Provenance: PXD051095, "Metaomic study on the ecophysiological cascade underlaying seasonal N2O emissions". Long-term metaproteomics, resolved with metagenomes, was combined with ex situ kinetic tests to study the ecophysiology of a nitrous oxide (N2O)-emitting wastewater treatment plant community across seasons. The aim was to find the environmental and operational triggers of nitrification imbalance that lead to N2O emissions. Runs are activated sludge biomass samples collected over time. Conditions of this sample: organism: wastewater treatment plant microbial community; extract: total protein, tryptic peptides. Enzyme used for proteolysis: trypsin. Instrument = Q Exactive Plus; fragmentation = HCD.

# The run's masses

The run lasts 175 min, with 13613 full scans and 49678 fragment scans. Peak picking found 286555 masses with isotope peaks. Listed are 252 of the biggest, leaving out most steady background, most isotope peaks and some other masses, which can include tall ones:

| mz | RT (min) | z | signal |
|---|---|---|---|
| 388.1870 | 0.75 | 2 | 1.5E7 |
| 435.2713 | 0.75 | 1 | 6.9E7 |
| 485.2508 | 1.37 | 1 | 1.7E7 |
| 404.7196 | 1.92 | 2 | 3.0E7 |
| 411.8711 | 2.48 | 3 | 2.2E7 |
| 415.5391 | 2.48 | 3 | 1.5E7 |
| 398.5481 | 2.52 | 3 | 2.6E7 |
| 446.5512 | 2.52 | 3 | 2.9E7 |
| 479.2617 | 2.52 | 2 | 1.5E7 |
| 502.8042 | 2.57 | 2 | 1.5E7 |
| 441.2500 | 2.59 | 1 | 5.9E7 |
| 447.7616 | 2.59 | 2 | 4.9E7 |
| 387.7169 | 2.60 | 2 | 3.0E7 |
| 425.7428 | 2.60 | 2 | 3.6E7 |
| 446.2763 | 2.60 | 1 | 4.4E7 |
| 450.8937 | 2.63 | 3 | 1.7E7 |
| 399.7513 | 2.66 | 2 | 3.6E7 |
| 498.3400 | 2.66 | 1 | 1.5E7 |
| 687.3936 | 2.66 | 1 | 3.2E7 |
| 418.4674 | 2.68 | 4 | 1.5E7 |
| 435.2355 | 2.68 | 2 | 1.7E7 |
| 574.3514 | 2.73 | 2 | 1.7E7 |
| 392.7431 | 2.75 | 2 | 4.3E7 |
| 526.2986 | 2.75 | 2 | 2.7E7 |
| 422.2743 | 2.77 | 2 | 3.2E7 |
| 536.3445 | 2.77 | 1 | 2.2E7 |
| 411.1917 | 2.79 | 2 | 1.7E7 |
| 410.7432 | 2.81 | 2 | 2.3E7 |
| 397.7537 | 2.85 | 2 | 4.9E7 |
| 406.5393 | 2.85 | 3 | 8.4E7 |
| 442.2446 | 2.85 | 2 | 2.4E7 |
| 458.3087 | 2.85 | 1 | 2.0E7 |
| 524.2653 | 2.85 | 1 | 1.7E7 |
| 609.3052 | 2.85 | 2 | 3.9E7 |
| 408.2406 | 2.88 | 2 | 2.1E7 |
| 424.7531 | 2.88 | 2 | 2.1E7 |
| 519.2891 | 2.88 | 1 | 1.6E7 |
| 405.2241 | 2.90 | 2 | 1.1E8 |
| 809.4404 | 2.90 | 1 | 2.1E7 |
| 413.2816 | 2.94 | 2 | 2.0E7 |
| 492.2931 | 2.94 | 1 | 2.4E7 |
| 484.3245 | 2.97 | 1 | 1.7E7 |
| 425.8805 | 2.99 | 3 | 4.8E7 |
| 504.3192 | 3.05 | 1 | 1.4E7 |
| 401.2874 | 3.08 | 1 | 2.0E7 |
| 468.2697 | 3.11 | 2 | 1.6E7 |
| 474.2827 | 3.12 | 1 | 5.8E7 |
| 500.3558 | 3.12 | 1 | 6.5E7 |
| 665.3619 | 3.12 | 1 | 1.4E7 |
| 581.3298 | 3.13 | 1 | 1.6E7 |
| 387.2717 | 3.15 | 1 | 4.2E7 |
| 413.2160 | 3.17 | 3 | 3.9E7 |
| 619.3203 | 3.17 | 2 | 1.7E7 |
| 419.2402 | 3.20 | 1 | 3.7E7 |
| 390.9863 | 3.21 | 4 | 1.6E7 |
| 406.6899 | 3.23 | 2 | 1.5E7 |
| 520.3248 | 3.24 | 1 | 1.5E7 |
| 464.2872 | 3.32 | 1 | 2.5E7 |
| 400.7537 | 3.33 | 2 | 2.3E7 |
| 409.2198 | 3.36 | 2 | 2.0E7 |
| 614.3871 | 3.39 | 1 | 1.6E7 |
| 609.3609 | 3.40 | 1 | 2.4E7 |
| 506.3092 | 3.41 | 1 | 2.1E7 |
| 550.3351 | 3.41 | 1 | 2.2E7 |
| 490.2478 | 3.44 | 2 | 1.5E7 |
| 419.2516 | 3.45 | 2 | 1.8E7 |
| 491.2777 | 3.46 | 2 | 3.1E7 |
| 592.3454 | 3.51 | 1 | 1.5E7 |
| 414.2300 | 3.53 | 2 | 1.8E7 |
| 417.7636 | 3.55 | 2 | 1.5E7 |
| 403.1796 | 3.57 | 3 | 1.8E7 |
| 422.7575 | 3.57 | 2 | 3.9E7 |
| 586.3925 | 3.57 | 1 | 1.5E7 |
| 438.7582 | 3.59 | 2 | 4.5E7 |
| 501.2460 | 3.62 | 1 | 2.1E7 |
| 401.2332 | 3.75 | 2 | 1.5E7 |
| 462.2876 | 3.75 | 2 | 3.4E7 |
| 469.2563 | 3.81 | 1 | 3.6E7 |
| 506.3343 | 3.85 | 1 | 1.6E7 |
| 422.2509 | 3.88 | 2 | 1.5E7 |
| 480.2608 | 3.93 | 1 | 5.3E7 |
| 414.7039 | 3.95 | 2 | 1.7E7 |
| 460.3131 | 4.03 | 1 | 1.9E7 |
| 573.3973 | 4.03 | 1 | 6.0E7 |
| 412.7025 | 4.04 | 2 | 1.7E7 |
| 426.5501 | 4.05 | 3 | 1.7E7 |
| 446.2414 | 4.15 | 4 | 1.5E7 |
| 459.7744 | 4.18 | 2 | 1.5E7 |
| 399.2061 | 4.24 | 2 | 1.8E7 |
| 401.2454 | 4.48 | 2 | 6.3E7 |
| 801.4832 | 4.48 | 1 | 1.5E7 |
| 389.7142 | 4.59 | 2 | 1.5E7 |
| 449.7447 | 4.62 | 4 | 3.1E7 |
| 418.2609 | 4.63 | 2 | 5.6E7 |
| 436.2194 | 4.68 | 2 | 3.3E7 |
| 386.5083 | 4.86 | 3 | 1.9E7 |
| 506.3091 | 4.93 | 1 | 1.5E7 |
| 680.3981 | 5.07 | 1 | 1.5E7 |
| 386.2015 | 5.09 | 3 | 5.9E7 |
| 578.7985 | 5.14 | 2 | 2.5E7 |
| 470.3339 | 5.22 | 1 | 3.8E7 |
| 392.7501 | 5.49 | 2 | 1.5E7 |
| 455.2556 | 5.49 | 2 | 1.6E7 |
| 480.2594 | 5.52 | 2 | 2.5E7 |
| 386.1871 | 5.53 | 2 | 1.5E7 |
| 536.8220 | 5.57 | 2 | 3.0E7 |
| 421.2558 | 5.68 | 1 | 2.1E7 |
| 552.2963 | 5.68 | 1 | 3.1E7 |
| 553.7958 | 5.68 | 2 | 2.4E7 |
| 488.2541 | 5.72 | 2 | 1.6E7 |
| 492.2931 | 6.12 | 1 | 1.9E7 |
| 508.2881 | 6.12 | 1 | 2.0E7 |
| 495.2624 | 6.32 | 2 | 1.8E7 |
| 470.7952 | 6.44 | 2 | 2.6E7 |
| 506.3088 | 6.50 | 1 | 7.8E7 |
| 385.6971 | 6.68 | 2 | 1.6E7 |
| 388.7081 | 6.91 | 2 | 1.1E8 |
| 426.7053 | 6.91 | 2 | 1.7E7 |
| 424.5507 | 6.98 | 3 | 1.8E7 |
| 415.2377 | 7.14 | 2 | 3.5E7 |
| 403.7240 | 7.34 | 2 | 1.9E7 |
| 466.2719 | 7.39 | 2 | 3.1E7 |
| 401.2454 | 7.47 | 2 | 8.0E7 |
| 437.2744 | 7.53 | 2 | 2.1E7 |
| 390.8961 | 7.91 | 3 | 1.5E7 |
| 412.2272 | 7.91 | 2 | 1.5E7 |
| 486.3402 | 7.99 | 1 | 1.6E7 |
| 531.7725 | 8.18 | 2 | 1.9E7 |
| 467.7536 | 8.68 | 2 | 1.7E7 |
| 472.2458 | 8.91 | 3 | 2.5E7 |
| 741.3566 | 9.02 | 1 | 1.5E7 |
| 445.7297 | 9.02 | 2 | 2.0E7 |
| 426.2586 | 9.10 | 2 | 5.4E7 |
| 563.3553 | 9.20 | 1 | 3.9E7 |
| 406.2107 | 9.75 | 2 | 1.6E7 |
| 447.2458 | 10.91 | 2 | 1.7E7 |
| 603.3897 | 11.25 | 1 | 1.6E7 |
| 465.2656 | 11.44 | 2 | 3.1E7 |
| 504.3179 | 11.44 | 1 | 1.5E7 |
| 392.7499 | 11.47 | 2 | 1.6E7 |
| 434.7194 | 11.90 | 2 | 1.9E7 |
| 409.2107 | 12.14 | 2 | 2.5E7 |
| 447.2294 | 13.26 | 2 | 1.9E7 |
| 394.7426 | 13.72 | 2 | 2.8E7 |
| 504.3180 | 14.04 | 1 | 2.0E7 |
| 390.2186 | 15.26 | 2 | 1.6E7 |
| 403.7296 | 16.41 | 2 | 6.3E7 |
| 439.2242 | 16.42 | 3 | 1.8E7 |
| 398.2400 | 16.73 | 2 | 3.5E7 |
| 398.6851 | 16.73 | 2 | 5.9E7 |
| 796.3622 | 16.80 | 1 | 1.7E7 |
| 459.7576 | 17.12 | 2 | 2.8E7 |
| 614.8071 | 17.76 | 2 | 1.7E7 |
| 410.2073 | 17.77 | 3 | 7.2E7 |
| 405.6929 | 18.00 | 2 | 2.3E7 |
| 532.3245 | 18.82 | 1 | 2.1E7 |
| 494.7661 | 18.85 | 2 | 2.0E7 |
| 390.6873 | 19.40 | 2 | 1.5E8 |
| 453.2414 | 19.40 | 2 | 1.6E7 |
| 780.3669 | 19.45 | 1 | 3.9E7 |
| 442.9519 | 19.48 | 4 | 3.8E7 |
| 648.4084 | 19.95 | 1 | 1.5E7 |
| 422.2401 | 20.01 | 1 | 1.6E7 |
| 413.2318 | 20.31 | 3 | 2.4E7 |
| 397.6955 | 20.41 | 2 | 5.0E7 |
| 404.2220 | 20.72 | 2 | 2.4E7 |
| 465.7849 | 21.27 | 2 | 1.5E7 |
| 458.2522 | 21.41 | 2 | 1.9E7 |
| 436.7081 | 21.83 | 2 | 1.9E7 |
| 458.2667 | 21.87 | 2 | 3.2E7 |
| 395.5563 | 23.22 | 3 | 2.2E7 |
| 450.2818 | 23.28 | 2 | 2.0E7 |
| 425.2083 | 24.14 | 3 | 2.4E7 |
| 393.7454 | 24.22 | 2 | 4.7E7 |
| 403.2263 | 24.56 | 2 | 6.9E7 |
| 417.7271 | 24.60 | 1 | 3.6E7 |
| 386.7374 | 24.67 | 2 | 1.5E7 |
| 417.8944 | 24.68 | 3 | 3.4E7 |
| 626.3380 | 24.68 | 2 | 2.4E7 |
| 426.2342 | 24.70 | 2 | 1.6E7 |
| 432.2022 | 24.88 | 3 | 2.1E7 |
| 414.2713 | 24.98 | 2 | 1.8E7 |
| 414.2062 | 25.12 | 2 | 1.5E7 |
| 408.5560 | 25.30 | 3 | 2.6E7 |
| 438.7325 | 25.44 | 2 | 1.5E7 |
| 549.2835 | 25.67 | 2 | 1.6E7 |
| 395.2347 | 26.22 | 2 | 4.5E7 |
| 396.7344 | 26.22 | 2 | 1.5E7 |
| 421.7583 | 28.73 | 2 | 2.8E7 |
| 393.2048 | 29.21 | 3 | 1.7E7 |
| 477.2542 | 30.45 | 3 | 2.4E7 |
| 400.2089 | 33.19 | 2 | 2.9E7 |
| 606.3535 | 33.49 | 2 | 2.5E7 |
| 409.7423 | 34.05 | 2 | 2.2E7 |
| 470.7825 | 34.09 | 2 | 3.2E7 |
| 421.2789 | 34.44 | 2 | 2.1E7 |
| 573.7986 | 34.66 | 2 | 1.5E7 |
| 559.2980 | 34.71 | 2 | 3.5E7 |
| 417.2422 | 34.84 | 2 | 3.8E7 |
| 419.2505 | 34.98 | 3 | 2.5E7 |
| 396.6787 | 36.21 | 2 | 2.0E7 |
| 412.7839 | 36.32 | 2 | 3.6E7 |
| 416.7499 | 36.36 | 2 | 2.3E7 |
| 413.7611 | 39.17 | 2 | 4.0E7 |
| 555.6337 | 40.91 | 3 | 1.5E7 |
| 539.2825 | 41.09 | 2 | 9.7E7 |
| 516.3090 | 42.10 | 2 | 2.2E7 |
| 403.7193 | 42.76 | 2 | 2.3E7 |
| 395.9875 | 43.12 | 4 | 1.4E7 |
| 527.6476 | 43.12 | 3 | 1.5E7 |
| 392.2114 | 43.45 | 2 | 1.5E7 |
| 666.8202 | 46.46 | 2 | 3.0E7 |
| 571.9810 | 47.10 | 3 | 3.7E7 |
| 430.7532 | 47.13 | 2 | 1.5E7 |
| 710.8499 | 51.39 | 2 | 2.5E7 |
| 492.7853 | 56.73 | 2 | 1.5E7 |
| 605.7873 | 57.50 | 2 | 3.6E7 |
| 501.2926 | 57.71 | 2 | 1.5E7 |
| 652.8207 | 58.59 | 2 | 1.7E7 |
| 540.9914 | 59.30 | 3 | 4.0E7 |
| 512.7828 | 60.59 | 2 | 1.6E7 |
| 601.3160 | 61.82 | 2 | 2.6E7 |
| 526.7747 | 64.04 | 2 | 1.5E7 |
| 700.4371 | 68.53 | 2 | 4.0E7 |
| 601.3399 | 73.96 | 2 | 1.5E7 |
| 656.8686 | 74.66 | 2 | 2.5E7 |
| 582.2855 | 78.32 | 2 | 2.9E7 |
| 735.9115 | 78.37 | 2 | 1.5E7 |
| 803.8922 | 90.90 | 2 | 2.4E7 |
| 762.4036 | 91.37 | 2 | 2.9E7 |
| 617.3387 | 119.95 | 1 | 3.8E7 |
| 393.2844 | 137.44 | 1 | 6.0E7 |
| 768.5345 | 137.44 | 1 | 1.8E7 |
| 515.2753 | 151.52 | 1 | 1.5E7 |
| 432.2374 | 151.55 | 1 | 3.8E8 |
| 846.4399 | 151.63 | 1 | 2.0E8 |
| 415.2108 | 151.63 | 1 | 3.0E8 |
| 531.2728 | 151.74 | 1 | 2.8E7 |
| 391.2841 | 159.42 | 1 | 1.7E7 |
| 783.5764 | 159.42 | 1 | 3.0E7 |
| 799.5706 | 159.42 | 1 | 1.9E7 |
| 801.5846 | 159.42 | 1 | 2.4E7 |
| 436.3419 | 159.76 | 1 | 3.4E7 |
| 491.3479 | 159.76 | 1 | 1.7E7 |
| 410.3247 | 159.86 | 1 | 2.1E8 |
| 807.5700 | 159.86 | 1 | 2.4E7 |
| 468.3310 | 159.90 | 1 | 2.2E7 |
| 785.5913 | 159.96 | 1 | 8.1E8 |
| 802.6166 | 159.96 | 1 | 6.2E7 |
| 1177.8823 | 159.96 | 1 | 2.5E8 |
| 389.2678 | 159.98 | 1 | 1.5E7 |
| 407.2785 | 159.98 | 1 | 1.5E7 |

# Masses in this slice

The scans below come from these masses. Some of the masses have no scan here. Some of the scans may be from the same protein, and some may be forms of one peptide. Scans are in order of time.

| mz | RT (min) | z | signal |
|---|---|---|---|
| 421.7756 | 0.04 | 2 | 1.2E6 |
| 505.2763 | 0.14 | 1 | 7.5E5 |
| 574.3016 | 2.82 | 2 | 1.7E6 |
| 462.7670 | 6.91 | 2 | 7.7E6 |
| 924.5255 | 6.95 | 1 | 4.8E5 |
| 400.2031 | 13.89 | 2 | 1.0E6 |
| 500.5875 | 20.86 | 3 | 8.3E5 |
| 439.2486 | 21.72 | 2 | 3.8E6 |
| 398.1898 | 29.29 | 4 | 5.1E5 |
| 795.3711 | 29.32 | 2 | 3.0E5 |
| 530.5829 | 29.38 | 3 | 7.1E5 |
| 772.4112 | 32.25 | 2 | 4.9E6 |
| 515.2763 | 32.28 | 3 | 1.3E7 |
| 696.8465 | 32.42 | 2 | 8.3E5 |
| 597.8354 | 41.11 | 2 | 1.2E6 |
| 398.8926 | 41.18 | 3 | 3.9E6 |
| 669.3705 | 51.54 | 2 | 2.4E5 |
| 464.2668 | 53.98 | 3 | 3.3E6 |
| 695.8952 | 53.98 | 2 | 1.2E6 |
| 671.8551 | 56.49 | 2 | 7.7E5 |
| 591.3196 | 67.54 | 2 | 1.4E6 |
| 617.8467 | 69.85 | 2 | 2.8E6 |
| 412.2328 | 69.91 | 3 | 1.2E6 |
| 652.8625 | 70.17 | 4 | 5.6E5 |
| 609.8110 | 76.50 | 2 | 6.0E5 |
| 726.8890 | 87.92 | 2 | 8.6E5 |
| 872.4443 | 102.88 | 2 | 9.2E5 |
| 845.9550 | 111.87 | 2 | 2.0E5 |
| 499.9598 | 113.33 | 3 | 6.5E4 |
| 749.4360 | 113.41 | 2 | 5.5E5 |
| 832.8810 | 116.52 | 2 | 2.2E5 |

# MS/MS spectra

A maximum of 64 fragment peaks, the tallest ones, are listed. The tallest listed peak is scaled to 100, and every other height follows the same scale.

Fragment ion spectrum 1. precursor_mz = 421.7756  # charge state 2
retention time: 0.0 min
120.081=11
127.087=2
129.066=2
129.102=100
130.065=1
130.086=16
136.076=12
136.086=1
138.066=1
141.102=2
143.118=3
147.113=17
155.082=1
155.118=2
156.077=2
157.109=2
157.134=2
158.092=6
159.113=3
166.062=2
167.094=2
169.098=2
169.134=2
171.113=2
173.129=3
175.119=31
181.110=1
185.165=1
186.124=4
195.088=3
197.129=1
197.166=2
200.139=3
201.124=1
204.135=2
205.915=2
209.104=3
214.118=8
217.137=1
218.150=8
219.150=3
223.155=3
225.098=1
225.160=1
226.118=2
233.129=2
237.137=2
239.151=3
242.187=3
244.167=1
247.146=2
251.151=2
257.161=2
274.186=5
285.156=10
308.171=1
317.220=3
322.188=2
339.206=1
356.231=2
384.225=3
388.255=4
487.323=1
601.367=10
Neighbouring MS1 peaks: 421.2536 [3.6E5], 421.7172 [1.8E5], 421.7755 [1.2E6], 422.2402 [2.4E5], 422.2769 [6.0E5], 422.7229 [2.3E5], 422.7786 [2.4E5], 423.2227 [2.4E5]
Likeliest peptide: no reliable match

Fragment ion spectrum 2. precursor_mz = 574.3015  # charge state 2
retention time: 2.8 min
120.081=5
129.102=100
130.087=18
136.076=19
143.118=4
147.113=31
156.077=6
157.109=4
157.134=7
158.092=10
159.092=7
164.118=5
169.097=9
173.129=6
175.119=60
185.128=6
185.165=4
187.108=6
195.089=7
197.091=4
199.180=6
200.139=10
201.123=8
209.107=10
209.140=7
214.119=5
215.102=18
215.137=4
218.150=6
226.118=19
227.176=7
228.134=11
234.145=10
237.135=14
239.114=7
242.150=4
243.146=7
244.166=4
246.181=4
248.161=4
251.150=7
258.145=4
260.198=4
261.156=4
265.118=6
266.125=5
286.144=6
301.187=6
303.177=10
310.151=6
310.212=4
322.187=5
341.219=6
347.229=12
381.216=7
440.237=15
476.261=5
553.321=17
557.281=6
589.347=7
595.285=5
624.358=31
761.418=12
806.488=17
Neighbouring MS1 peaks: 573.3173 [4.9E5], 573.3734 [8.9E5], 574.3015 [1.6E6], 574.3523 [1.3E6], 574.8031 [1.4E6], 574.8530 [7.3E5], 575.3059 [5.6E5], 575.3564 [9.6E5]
Likeliest peptide: VDATHAIHQR
Probability: 99%
Source protein: Large ribosomal subunit protein bL25 (rplY, A0ABX1TR74, Candidatus Accumulibacter)
Ion assignments: 157.109 y1-H2O | 158.092 y1-NH3 | 175.119 y1 | 187.108 a2 | 197.091 b2-H2O | 215.102 b2 | 258.145 a3 | 303.177 y2 | 310.151 int(ATH) | 322.187 int(HAI) | 381.216 y6²⁺ | 440.237 y3 | 553.321 y4 | 595.285 b6 | 624.358 y5 | 761.418 y6

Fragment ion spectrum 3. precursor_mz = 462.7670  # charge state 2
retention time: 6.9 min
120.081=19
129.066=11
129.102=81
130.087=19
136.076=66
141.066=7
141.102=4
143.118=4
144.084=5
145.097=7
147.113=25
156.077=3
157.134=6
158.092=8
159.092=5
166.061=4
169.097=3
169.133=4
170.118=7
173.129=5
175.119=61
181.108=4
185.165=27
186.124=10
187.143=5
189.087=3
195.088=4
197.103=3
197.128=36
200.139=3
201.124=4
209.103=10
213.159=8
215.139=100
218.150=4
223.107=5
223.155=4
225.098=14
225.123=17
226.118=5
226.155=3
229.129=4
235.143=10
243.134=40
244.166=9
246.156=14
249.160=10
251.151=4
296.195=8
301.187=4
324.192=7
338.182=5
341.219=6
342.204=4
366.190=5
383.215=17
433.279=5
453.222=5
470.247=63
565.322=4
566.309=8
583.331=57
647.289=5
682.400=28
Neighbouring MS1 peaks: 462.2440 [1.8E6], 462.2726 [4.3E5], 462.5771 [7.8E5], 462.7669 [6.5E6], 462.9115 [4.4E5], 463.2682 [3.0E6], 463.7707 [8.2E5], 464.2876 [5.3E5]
Likeliest peptide: ELVLSHAR
Probability: 99%
Source protein: Peptidoglycan-associated lipoprotein (pal, A0A285BXX7, Nitrosomonas ureae)
Ion assignments: 158.092 y1-NH3 | 173.129 int(LS-CO) | 175.119 y1 | 181.108 int(HA-CO) | 185.165 int(LV-CO) | 197.103 int(SH-CO) | 201.124 int(LS) | 209.103 int(HA) | 213.159 int(LV) | 215.139 a2 | 225.098 int(SH) | 225.123 b2-H2O | 229.129 y2-NH3 | 243.134 b2 | 246.156 y2 | 324.192 b3-H2O | 338.182 int(LSH) | 342.204 b3 | 366.190 y3-NH3 | 383.215 y3 | 453.222 y4-NH3 | 470.247 y4 | 565.322 y5-H2O | 566.309 y5-NH3 | 583.331 y5 | 682.400 y6

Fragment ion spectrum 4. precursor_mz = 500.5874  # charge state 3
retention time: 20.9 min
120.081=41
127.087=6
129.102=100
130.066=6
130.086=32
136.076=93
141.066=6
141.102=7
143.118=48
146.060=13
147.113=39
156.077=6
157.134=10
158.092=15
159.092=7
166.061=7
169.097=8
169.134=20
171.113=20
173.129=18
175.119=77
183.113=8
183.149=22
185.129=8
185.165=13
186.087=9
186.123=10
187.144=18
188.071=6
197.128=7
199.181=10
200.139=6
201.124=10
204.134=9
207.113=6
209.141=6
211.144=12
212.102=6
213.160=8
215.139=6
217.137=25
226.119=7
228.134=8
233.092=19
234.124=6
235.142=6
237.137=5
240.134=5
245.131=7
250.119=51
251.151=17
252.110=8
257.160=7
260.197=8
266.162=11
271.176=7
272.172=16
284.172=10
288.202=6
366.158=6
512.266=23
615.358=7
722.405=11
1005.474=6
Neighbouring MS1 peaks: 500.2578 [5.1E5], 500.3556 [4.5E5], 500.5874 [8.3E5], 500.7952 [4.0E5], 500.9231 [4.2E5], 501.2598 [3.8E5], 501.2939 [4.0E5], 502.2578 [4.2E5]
Likeliest peptide: MLLHNAMEEQKR
Probability: 55%
Source protein: Uncharacterized protein (NITMOv2_4613, A0A0K2GJ68, Nitrospira moscoviensis), if the peptide is right
Ion assignments: 158.092 y1-NH3 | 175.119 y1 | 217.137 a2 | 245.131 b2 | 1005.474 y8

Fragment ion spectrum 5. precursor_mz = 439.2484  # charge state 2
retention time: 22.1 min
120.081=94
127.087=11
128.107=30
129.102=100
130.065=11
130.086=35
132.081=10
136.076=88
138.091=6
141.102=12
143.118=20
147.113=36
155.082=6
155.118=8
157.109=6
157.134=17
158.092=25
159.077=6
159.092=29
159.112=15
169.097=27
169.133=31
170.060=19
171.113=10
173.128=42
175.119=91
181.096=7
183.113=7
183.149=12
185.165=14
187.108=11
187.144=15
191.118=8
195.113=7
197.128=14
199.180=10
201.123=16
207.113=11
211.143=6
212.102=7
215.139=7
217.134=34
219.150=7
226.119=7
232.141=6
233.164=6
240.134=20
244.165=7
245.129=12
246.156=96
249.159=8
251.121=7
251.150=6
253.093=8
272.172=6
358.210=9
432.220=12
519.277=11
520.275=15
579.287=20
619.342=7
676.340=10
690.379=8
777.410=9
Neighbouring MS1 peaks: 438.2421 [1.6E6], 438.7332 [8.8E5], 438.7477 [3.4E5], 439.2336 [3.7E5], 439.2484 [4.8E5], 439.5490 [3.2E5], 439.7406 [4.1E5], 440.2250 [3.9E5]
Likeliest peptide: VSAVGVGMR at M+2
Probability: 20%
Lower-ranked matches: VSAITTER at M+1 (15%)
Another sequence also explains some of the peaks.
Source protein: Aspartokinase (E4Q23_12175, A0ABX1U0P0, Candidatus Accumulibacter), if the peptide is right
Ion assignments (top candidate): 157.109 y1-H2O | 158.092 y1-NH3 | 159.112 a2 | 169.097 b2-H2O | 175.119 y1 | 187.108 b2 | 240.134 b3-H2O | 519.277 y5

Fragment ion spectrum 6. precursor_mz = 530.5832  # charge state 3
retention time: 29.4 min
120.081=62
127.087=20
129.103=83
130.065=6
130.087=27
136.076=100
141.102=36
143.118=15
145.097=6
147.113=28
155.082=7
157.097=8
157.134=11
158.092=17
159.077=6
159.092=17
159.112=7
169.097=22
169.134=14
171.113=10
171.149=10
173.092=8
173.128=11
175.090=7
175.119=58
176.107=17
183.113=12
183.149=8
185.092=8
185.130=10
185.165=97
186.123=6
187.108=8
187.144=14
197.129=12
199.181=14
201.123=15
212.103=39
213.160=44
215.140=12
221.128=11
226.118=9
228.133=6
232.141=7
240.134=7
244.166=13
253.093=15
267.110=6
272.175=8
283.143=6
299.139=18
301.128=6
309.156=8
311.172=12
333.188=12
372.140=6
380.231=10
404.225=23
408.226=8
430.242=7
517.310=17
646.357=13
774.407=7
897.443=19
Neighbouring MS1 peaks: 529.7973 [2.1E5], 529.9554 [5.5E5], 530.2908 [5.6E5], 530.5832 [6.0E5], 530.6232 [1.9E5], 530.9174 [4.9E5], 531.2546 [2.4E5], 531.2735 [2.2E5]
Likeliest peptide: YYHDHEVEIATGR
Probability: 99%
Source protein: DUF1264 domain-containing protein (NIDE4058, D8P895, Nitrospira defluvii)
Ion assignments: 136.076 Y immonium | 158.092 y1-NH3 | 175.119 y1 | 232.141 y2 | 299.139 a2 | 333.188 y3 | 404.225 y4 | 517.310 y5 | 646.357 y6

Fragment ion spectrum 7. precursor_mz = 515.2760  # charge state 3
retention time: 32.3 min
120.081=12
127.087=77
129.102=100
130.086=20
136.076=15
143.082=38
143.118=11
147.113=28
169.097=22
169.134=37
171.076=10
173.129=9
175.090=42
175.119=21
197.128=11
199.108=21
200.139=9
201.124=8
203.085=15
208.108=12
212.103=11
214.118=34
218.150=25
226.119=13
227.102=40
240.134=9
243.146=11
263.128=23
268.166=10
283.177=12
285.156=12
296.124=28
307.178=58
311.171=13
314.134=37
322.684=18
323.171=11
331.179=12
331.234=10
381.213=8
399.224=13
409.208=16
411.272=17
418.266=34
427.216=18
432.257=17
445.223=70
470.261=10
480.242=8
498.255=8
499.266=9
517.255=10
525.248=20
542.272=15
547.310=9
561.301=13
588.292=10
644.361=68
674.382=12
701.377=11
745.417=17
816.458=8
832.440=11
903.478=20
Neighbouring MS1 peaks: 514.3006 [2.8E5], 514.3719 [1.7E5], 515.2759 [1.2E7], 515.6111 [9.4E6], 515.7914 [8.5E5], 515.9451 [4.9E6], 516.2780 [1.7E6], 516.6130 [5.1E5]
Likeliest peptide: AMKNPVASTPESIAK
Probability: 99%
Source protein: Cytochrome c domain-containing protein (NSPZN2_30019, A0ABM8RDW4, Nitrospira defluvii)
Ion assignments: 129.102 y1-H2O | 130.086 y1-NH3 | 147.113 y1 | 175.090 a2 | 200.139 y2-H2O | 201.124 y2-NH3 | 203.085 b2 | 218.150 y2 | 263.128 b5-NH3²⁺ | 268.166 int(PVA) | 296.124 int(PES-H2O) | 311.171 int(NPV) | 314.134 int(PES) | 322.684 y6²⁺ | 331.179 b3 | 331.234 y3 | 418.266 y4 | 427.216 b4-H2O | 445.223 b4 | 498.255 int(PESIA) | 525.248 b5-NH3 | 542.272 b5 | 547.310 y5 | 644.361 y6 | 832.440 y8 | 903.478 y9

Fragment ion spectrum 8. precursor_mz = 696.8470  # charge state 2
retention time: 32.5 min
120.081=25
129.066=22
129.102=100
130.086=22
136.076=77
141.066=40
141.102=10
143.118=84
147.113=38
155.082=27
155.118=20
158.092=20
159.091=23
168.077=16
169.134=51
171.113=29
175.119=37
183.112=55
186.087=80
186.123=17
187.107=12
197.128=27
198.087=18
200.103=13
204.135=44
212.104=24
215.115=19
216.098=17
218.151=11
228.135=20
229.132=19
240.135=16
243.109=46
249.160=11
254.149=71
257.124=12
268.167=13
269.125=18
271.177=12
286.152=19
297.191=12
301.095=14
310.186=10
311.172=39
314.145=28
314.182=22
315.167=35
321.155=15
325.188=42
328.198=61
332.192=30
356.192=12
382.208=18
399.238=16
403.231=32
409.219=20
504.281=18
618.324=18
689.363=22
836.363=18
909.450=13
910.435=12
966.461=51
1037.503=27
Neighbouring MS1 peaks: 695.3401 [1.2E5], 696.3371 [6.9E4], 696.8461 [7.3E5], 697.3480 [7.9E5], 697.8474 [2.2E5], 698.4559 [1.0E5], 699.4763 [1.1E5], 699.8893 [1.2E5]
Likeliest peptide: GLGGAAGGYANTAQGK
Probability: 99%
Source protein: Peptidoglycan-binding protein (E4Q23_15575, A0ABX1TXY1, Candidatus Accumulibacter)
Ion assignments: 129.102 y1-H2O | 130.086 y1-NH3 | 136.076 Y immonium | 143.118 a2 | 147.113 y1 | 171.113 b2 | 186.087 int(GGA) | 186.123 y2-H2O | 187.107 y2-NH3 | 200.103 int(GAA) | 204.135 y2 | 228.135 b3 | 257.124 int(AQG) | 314.182 y3-H2O | 315.167 y3-NH3 | 328.198 a5 | 332.192 y3 | 356.192 b5 | 403.231 y4 | 409.219 b6-H2O | 504.281 y5 | 618.324 y6 | 689.363 y7 | 909.450 y9 | 966.461 y10 | 1037.503 y11

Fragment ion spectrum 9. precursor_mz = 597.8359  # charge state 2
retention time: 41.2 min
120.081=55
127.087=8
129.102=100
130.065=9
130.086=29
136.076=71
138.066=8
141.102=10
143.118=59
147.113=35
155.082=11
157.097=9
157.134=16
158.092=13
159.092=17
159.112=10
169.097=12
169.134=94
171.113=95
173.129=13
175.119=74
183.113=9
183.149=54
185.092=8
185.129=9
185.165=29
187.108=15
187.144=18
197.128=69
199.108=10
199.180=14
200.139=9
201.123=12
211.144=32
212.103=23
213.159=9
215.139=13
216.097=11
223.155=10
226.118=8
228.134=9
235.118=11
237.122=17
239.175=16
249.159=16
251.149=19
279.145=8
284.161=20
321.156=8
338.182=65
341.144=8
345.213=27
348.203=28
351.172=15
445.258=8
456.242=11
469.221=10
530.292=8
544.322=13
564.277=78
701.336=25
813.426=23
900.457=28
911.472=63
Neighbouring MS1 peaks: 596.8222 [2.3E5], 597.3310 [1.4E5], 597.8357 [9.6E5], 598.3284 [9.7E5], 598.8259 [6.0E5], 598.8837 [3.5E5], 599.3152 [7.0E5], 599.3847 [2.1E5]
Likeliest peptide: VALPLHPEYR
Probability: 99%
Source protein: nitrate reductase (quinone) (ACCUM_4067, A0A5S4EML3, Candidatus Accumulibacter)
Ion assignments: 136.076 Y immonium | 143.118 a2 | 158.092 y1-NH3 | 171.113 b2 | 175.119 y1 | 321.156 y2-NH3 | 338.182 y2 | 348.203 int(PLH) | 351.172 y5²⁺ | 445.258 int(PLHP) | 456.242 y7²⁺ | 564.277 y4 | 701.336 y5 | 911.472 y7

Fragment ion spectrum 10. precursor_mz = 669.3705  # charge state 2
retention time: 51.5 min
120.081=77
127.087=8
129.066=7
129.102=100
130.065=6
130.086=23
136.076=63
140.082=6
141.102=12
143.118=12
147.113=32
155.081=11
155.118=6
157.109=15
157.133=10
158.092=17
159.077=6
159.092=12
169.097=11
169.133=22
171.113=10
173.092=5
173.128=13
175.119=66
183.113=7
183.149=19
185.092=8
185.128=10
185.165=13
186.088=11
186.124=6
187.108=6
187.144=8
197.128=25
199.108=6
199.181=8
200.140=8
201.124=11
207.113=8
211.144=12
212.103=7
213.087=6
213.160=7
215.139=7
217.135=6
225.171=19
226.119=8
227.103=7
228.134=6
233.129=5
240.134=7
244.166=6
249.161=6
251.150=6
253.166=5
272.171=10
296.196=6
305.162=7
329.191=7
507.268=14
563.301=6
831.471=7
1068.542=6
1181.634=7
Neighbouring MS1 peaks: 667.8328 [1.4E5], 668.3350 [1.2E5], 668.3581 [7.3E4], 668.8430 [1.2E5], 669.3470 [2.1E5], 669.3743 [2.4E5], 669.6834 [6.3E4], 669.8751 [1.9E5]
Likeliest peptide: RIYGVLEGQFR
Probability: 90%
Source protein: Small ribosomal subunit protein uS4 (rpsD, A0ABX1TYX7, Candidatus Accumulibacter)
Ion assignments: 120.081 F immonium | 136.076 Y immonium | 157.109 y1-H2O | 158.092 y1-NH3 | 175.119 y1 | 253.166 b2-NH3 | 305.162 y2-NH3 | 507.268 y4 | 831.471 b7 | 1068.542 y9 | 1181.634 y10

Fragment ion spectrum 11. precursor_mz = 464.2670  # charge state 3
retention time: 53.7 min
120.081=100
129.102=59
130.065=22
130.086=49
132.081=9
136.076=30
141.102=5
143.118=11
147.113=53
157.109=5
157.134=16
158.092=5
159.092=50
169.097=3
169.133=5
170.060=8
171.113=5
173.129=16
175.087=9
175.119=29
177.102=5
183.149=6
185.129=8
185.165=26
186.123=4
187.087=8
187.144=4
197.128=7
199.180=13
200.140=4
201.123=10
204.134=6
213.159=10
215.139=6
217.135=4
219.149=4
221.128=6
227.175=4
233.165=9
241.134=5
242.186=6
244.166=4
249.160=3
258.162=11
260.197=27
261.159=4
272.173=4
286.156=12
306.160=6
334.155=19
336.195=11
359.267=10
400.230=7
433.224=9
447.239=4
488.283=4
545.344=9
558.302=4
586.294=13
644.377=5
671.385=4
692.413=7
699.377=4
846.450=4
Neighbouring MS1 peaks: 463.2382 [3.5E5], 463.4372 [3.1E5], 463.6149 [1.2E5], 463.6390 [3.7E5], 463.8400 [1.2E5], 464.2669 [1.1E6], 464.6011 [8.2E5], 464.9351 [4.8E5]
Likeliest peptide: RKDGELFWVIK
Probability: 99%
Source protein: Cytochrome c domain-containing protein (NSPZN2_30019, A0ABM8RDW4, Nitrospira defluvii)
Ion assignments: 120.081 F immonium | 129.102 y1-H2O | 130.086 y1-NH3 | 147.113 y1 | 159.092 W immonium | 185.165 int(VI-CO) | 213.159 int(VI) | 233.165 int(LF-CO) | 242.186 y2-H2O | 258.162 int(WV-CO) | 260.197 y2 | 261.159 int(LF) | 286.156 int(WV) | 306.160 int(FW-CO) | 334.155 int(FW) | 359.267 y3 | 400.230 b3 | 433.224 int(FWV) | 447.239 int(LFW) | 545.344 y4 | 558.302 a5 | 586.294 b5 | 671.385 a6 | 692.413 y5 | 699.377 b6 | 846.450 b7

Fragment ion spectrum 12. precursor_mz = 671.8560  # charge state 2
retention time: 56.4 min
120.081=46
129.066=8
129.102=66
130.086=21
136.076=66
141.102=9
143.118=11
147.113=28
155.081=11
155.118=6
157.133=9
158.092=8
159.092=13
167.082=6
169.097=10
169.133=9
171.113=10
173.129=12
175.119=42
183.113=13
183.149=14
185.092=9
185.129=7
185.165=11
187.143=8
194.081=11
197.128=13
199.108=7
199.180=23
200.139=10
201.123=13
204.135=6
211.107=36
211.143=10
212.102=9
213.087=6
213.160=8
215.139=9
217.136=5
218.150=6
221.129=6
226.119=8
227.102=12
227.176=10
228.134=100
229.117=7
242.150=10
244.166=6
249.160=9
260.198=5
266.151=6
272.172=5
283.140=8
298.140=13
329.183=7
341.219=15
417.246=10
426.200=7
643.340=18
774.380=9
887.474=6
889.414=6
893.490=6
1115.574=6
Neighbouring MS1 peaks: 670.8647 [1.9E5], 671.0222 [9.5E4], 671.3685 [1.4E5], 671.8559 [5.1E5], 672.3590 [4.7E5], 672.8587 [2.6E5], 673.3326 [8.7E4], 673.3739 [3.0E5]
Likeliest peptide: VQILDMPEAQAK
Probability: 99%
Source protein: DUF1264 domain-containing protein (NIDE4058, D8P895, Nitrospira defluvii)
Ion assignments: 129.102 y1-H2O | 130.086 y1-NH3 | 147.113 y1 | 200.139 a2 | 201.123 y2-NH3 | 211.107 b2-NH3 | 218.150 y2 | 228.134 b2 | 298.140 int(PEA) | 329.183 y3-NH3 | 341.219 b3 | 417.246 y4 | 426.200 int(PEAQ) | 643.340 y6 | 774.380 y7 | 889.414 y8 | 1115.574 y10

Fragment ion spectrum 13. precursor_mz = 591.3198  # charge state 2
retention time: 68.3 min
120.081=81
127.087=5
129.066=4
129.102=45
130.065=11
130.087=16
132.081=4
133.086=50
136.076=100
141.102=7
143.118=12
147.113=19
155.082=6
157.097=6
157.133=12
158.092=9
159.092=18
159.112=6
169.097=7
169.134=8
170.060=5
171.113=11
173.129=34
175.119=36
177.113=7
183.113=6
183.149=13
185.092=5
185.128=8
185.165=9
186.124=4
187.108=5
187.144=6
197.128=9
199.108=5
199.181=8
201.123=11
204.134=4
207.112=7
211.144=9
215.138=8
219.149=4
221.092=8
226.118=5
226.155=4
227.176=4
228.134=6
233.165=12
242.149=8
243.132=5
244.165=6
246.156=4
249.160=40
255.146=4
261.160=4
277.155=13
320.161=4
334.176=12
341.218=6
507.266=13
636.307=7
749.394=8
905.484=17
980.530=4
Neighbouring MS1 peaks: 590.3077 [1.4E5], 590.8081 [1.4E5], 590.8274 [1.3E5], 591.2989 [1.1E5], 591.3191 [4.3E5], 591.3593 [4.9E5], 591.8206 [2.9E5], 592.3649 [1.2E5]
Likeliest peptide: IYGVLEGQFR
Probability: 99%
Source protein: Small ribosomal subunit protein uS4 (rpsD, A0ABX1TYX7, Candidatus Accumulibacter)
Ion assignments: 120.081 F immonium | 129.102 int(GV-CO) | 136.076 Y immonium | 157.097 int(GV) | 158.092 y1-NH3 | 175.119 y1 | 215.138 int(LE-CO) | 221.092 int(YG) | 243.132 int(LE) | 249.160 a2 | 277.155 b2 | 320.161 int(YGV) | 334.176 b3 | 507.266 y4 | 636.307 y5 | 749.394 y6 | 905.484 y8

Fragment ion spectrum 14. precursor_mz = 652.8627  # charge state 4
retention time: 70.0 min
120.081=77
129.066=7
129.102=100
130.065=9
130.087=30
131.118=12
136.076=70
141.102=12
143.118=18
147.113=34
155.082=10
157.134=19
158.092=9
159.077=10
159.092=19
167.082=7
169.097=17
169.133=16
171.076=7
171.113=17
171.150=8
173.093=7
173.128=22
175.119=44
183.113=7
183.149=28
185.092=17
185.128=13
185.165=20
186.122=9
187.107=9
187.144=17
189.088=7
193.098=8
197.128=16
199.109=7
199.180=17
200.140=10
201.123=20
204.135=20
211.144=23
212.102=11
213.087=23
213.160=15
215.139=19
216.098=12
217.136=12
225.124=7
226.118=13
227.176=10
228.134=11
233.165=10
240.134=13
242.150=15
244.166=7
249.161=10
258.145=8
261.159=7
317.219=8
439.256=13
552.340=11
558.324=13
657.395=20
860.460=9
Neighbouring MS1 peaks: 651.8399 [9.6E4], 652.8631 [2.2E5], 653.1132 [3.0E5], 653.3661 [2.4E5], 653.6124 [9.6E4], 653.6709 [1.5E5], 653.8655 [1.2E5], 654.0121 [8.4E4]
Likeliest peptide: KTASGIVIPDSAAEKPDQGEILAIGK
Probability: 60%
Source protein: Co-chaperonin GroES (groES, A0A0S3AG00, Nitrosomonas ureae), if the peptide is right
Ion assignments: 129.102 y1-H2O | 130.087 y1-NH3 | 147.113 y1 | 186.122 y2-H2O | 187.107 y2-NH3 | 204.135 y2 | 317.219 y3 | 558.324 b6 | 657.395 b7

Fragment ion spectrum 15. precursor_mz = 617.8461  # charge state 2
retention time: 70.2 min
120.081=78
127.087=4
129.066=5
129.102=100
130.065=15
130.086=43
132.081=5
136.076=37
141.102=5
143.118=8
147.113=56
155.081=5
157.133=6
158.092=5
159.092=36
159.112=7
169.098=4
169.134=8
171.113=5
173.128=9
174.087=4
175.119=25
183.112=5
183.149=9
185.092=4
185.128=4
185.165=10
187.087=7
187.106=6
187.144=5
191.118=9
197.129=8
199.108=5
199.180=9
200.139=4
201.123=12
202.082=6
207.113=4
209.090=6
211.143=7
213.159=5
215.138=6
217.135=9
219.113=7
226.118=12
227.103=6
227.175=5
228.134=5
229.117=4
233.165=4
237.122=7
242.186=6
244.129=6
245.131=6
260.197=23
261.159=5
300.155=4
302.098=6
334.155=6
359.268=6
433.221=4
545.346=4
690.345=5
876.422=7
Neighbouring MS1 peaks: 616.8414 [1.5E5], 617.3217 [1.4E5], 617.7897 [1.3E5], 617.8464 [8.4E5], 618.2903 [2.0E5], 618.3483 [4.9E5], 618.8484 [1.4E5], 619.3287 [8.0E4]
Compared with scan 11, the neutral mass is about 156.10 Da lighter. Shared peaks include scan 11's y1, y2, y3 and y4. Moved by the same mass: that scan's b3 to 244.129 (b2 here), b7 to 690.345 (b6 here).
Likeliest peptide: KDGELFWVIK
Probability: 99%
Source protein: Cytochrome c domain-containing protein (NSPZN2_30019, A0ABM8RDW4, Nitrospira defluvii)
Ion assignments: 120.081 F immonium | 129.102 y1-H2O | 130.086 y1-NH3 | 147.113 y1 | 159.092 W immonium | 226.118 b2-H2O | 227.103 b2-NH3 | 242.186 y2-H2O | 244.129 b2 | 260.197 y2 | 300.155 int(GEL) | 302.098 int(DGE) | 359.268 y3 | 433.221 int(FWV) | 545.346 y4 | 690.345 b6 | 876.422 b7

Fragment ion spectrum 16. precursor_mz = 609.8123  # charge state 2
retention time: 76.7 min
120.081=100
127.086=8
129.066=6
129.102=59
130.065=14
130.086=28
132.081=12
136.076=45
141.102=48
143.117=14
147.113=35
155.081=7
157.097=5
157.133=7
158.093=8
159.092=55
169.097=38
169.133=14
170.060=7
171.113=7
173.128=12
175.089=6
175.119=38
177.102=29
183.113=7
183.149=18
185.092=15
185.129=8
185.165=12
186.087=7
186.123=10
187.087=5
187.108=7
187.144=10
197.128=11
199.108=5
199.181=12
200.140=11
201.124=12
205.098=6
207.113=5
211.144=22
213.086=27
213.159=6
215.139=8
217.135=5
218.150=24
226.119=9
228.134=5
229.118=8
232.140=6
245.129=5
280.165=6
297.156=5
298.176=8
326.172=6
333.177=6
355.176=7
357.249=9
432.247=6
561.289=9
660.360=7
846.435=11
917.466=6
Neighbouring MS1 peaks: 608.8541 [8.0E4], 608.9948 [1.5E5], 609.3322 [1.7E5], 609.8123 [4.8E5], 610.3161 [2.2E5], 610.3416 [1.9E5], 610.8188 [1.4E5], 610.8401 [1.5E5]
Likeliest peptide: GFPAWLDVDAK
Probability: 60%
Lower-ranked matches: GFPAWVEVDAK (30%)
Another sequence also explains some of the peaks.
Ion assignments (top candidate): 120.081 F immonium | 129.102 y1-H2O | 130.086 y1-NH3 | 147.113 y1 | 159.092 W immonium | 177.102 a2 | 187.087 b2-H2O | 200.140 y2-H2O | 201.124 y2-NH3 | 205.098 b2 | 218.150 y2 | 333.177 y3 | 355.176 b4-H2O | 432.247 y4 | 660.360 y6 | 846.435 y7 | 917.466 y8

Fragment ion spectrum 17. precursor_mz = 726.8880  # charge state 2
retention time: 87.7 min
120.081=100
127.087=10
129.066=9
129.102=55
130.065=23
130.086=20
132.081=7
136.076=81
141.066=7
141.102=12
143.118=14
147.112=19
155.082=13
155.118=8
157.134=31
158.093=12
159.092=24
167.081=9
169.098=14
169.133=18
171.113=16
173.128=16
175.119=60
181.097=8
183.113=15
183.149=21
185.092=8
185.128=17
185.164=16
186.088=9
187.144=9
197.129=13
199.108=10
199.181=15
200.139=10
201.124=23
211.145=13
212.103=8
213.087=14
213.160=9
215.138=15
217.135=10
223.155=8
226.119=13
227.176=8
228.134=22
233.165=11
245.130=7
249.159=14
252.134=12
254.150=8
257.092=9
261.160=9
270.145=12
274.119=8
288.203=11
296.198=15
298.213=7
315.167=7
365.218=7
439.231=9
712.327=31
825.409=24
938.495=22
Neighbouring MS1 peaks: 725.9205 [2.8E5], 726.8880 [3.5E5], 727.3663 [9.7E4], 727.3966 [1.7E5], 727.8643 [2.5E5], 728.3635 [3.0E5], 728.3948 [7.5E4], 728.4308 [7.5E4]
Likeliest peptide: GGLSSLLLGSETYR
Probability: 99%
Source protein: Universal stress protein UspE (AW09_000493, A0A080M1P5, Candidatus Accumulibacter)
Ion assignments: 136.076 Y immonium | 158.093 y1-NH3 | 175.119 y1 | 200.139 a3 | 228.134 b3 | 315.167 b4 | 439.231 y3 | 712.327 y6 | 825.409 y7 | 938.495 y8

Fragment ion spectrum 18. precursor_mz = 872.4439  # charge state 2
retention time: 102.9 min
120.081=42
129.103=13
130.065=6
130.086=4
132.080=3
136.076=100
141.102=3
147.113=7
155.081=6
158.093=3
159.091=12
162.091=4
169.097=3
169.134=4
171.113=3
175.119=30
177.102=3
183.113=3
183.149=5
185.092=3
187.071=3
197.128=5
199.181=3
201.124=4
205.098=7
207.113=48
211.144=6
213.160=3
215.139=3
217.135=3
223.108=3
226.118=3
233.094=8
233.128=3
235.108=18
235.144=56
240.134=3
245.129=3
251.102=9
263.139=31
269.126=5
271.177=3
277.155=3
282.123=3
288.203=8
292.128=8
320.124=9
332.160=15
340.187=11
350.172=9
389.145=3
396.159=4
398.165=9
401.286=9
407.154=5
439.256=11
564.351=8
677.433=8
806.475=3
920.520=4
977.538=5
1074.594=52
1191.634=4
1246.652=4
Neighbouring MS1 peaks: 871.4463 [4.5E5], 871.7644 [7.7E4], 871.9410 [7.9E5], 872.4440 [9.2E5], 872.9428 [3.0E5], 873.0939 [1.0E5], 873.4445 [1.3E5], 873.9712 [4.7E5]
Likeliest peptide: VYSFGDPGNELYLIR at M+1
Probability: 99%
Source protein: Bicarbonate transporter BicA (bicA_1, A0A080LZI0, Candidatus Accumulibacter)
Ion assignments: 120.081 F immonium | 136.076 Y immonium | 155.081 int(PG) | 158.093 y1-NH3 | 175.119 y1 | 177.102 int(FG-CO) | 205.098 int(FG) | 207.113 int(SF-CO) | 223.108 int(YS-CO) | 233.094 int(YS-H2O) | 235.108 int(SF) | 235.144 a2 | 245.129 b2-H2O | 251.102 int(YS) | 263.139 b2 | 269.126 int(PGN) | 271.177 y2-NH3 | 277.155 int(LY) | 288.203 y2 | 292.128 int(SFG) | 320.124 int(FGD) | 332.160 b3-H2O | 350.172 b3 | 398.165 int(PGNE) | 401.286 y3 | 407.154 int(SFGD) | 564.351 y4 | 677.433 y5 | 806.475 y6 | 920.520 y7 | 977.538 y8 | 1074.594 y9 | 1246.652 y11

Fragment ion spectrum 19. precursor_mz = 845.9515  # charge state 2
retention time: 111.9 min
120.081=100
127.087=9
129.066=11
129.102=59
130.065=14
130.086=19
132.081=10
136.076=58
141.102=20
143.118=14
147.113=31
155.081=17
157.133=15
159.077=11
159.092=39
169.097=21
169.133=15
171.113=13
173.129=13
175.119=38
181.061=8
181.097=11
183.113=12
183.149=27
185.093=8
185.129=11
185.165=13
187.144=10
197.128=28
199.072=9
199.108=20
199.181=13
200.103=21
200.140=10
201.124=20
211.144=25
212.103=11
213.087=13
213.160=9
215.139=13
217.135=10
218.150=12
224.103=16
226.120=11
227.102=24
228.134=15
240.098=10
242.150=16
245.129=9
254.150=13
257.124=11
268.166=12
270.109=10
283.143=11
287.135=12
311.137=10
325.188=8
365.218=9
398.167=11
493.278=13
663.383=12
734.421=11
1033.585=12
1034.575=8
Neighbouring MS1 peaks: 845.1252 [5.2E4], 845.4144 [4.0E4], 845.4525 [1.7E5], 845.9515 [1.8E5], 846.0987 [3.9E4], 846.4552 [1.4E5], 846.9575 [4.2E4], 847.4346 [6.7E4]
Likeliest peptide: ESAQQIWLAGLGAFAK at M+1
Probability: 90%
Source protein: Phosphohistidine phosphatase (E4Q23_19190, A0ABX1U2Z5, Candidatus Accumulibacter)
Ion assignments: 120.081 F immonium | 129.102 y1-H2O | 130.086 y1-NH3 | 147.113 y1 | 159.092 W immonium | 199.072 b2-H2O | 200.140 y2-H2O | 201.124 y2-NH3 | 218.150 y2 | 228.134 int(GLG) | 242.150 int(LAG) | 270.109 b3-H2O | 287.135 int(SAQ) | 365.218 y3 | 398.167 b4-H2O | 493.278 y5 | 663.383 y7 | 734.421 y8 | 1033.585 y10

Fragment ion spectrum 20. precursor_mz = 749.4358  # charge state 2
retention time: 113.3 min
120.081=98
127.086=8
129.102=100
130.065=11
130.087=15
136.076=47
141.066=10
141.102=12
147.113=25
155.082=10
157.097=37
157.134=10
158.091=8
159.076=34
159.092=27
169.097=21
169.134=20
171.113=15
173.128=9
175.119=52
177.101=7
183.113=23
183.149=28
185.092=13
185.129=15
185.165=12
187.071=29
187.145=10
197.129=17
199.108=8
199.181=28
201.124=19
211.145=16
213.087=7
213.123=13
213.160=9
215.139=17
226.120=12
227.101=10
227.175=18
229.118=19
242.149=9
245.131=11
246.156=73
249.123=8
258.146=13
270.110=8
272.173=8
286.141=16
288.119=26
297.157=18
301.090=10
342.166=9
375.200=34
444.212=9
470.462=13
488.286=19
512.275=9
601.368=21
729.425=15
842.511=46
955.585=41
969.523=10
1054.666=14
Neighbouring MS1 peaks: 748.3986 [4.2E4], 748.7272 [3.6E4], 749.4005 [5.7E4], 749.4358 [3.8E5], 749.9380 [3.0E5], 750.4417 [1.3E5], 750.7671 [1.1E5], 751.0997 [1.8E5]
Likeliest peptide: GVTGEVLLQLLEAR
Probability: 99%
Source protein: Small ribosomal subunit protein uS4 (rpsD, A0ABX1TYX7, Candidatus Accumulibacter)
Ion assignments: 129.102 a2 | 157.097 b2 | 158.091 y1-NH3 | 175.119 y1 | 246.156 y2 | 258.146 b3 | 270.110 int(TGE-H2O) | 286.141 int(GEV) | 288.119 int(TGE) | 297.157 b4-H2O | 375.200 y3 | 444.212 b5 | 488.286 y4 | 601.368 y5 | 729.425 y6 | 842.511 y7 | 955.585 y8 | 1054.666 y9

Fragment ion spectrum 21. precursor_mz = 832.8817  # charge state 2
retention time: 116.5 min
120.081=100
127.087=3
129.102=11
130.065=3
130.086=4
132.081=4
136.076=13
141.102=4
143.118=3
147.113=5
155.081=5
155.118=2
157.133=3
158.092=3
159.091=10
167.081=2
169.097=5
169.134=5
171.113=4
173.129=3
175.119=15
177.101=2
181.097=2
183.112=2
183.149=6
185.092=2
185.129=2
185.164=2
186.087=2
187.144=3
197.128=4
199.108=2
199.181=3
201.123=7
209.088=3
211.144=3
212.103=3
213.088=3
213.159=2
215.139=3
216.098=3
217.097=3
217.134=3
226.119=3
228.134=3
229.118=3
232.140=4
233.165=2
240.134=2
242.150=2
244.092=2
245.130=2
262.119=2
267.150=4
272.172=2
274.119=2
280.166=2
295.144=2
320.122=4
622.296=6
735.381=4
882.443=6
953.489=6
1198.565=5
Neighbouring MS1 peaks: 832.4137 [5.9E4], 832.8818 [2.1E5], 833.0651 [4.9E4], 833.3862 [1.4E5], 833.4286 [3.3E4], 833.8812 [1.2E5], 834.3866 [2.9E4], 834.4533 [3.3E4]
Likeliest peptide: GDFFGGMAFLSQMTR
Probability: 99%
Source protein: Bicarbonate transporter BicA (bicA_1, A0A080LZI0, Candidatus Accumulibacter)
Ion assignments: 120.081 F immonium | 158.092 y1-NH3 | 173.129 int(LS-CO) | 175.119 y1 | 183.112 int(LS-H2O) | 201.123 int(LS) | 216.098 int(SQ) | 262.119 int(FGG) | 267.150 int(FF-CO) | 295.144 int(FF) | 320.122 b3 | 622.296 y5 | 735.381 y6 | 882.443 y7 | 953.489 y8 | 1198.565 y11

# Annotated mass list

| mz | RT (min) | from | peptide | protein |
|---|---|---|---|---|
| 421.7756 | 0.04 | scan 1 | unknown | - |
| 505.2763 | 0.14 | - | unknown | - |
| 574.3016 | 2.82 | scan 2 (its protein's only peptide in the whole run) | VDATHAIHQR | rplY (rests on one peptide) |
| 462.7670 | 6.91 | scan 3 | ELVLSHAR | pal |
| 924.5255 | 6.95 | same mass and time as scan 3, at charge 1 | ELVLSHAR | pal |
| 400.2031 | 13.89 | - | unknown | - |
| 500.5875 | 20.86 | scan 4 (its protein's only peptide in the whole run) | MLLHNAMEEQKR (uncertain) | Uncharacterized protein (A0A0K2GJ68), if the peptide is right (rests on one peptide) |
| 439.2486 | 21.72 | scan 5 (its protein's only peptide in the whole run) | VSAVGVGMR at M+2 (only a guess) | Aspartokinase (A0ABX1U0P0), if the peptide is right (rests on one peptide) |
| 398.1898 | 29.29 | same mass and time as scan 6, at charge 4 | YYHDHEVEIATGR | DUF1264 domain-containing protein (D8P895) |
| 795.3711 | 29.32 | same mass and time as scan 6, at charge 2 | YYHDHEVEIATGR | DUF1264 domain-containing protein (D8P895) |
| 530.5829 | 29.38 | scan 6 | YYHDHEVEIATGR | DUF1264 domain-containing protein (D8P895) |
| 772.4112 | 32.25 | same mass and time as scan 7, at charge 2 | AMKNPVASTPESIAK | Cytochrome c domain-containing protein (A0ABM8RDW4) |
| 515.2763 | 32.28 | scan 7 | AMKNPVASTPESIAK | Cytochrome c domain-containing protein (A0ABM8RDW4) |
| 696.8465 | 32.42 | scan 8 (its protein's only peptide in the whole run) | GLGGAAGGYANTAQGK | Peptidoglycan-binding protein (A0ABX1TXY1) (rests on one peptide) |
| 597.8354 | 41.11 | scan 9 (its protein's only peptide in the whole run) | VALPLHPEYR | nitrate reductase (quinone) (A0A5S4EML3) (rests on one peptide) |
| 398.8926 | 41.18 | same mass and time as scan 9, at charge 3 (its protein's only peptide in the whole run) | VALPLHPEYR | nitrate reductase (quinone) (A0A5S4EML3) (rests on one peptide) |
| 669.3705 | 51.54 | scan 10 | RIYGVLEGQFR | rpsD |
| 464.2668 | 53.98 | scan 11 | RKDGELFWVIK | Cytochrome c domain-containing protein (A0ABM8RDW4) |
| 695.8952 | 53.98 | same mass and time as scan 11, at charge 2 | RKDGELFWVIK | Cytochrome c domain-containing protein (A0ABM8RDW4) |
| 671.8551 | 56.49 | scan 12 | VQILDMPEAQAK | DUF1264 domain-containing protein (D8P895) |
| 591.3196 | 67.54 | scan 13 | IYGVLEGQFR | rpsD |
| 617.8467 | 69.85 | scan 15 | KDGELFWVIK | Cytochrome c domain-containing protein (A0ABM8RDW4) |
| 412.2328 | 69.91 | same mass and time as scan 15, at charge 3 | KDGELFWVIK | Cytochrome c domain-containing protein (A0ABM8RDW4) |
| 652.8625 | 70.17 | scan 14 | KTASGIVIPDSAAEKPDQGEILAIGK (uncertain) | groES, if the peptide is right |
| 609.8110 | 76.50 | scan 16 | GFPAWLDVDAK (uncertain) | - |
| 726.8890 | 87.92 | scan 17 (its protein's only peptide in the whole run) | GGLSSLLLGSETYR | Universal stress protein UspE (A0A080M1P5) (rests on one peptide) |
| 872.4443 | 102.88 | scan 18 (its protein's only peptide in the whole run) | VYSFGDPGNELYLIR at M+1 | Bicarbonate transporter BicA (A0A080LZI0) (rests on one peptide) |
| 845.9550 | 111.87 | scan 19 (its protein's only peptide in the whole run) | ESAQQIWLAGLGAFAK at M+1 | Phosphohistidine phosphatase (A0ABX1U2Z5) (rests on one peptide) |
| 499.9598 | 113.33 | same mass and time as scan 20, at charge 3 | GVTGEVLLQLLEAR | rpsD |
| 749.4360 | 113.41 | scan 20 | GVTGEVLLQLLEAR | rpsD |
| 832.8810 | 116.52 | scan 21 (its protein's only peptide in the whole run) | GDFFGGMAFLSQMTR | Bicarbonate transporter BicA (A0A080LZI0) (rests on one peptide) |

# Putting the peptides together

- Scans 6 and 12: 2 peptides of DUF1264 domain-containing protein (NIDE4058, D8P895, Nitrospira defluvii). These scans cover residues 119-143 of its 184 residues.
- Scans 7, 11 and 15: 3 peptides of Cytochrome c domain-containing protein (NSPZN2_30019, A0ABM8RDW4, Nitrospira defluvii). These scans cover residues 44-58 and 103-113 of its 150 residues.
- Scans 10, 13 and 20: 3 peptides of Small ribosomal subunit protein uS4 (rpsD, A0ABX1TYX7, Candidatus Accumulibacter). These scans cover residues 66-76 and 87-100 of its 209 residues.
- Scans 18 and 21: 2 peptides of Bicarbonate transporter BicA (bicA_1, A0A080LZI0, Candidatus Accumulibacter). These scans cover residues 627-641 and 666-680 of its 738 residues.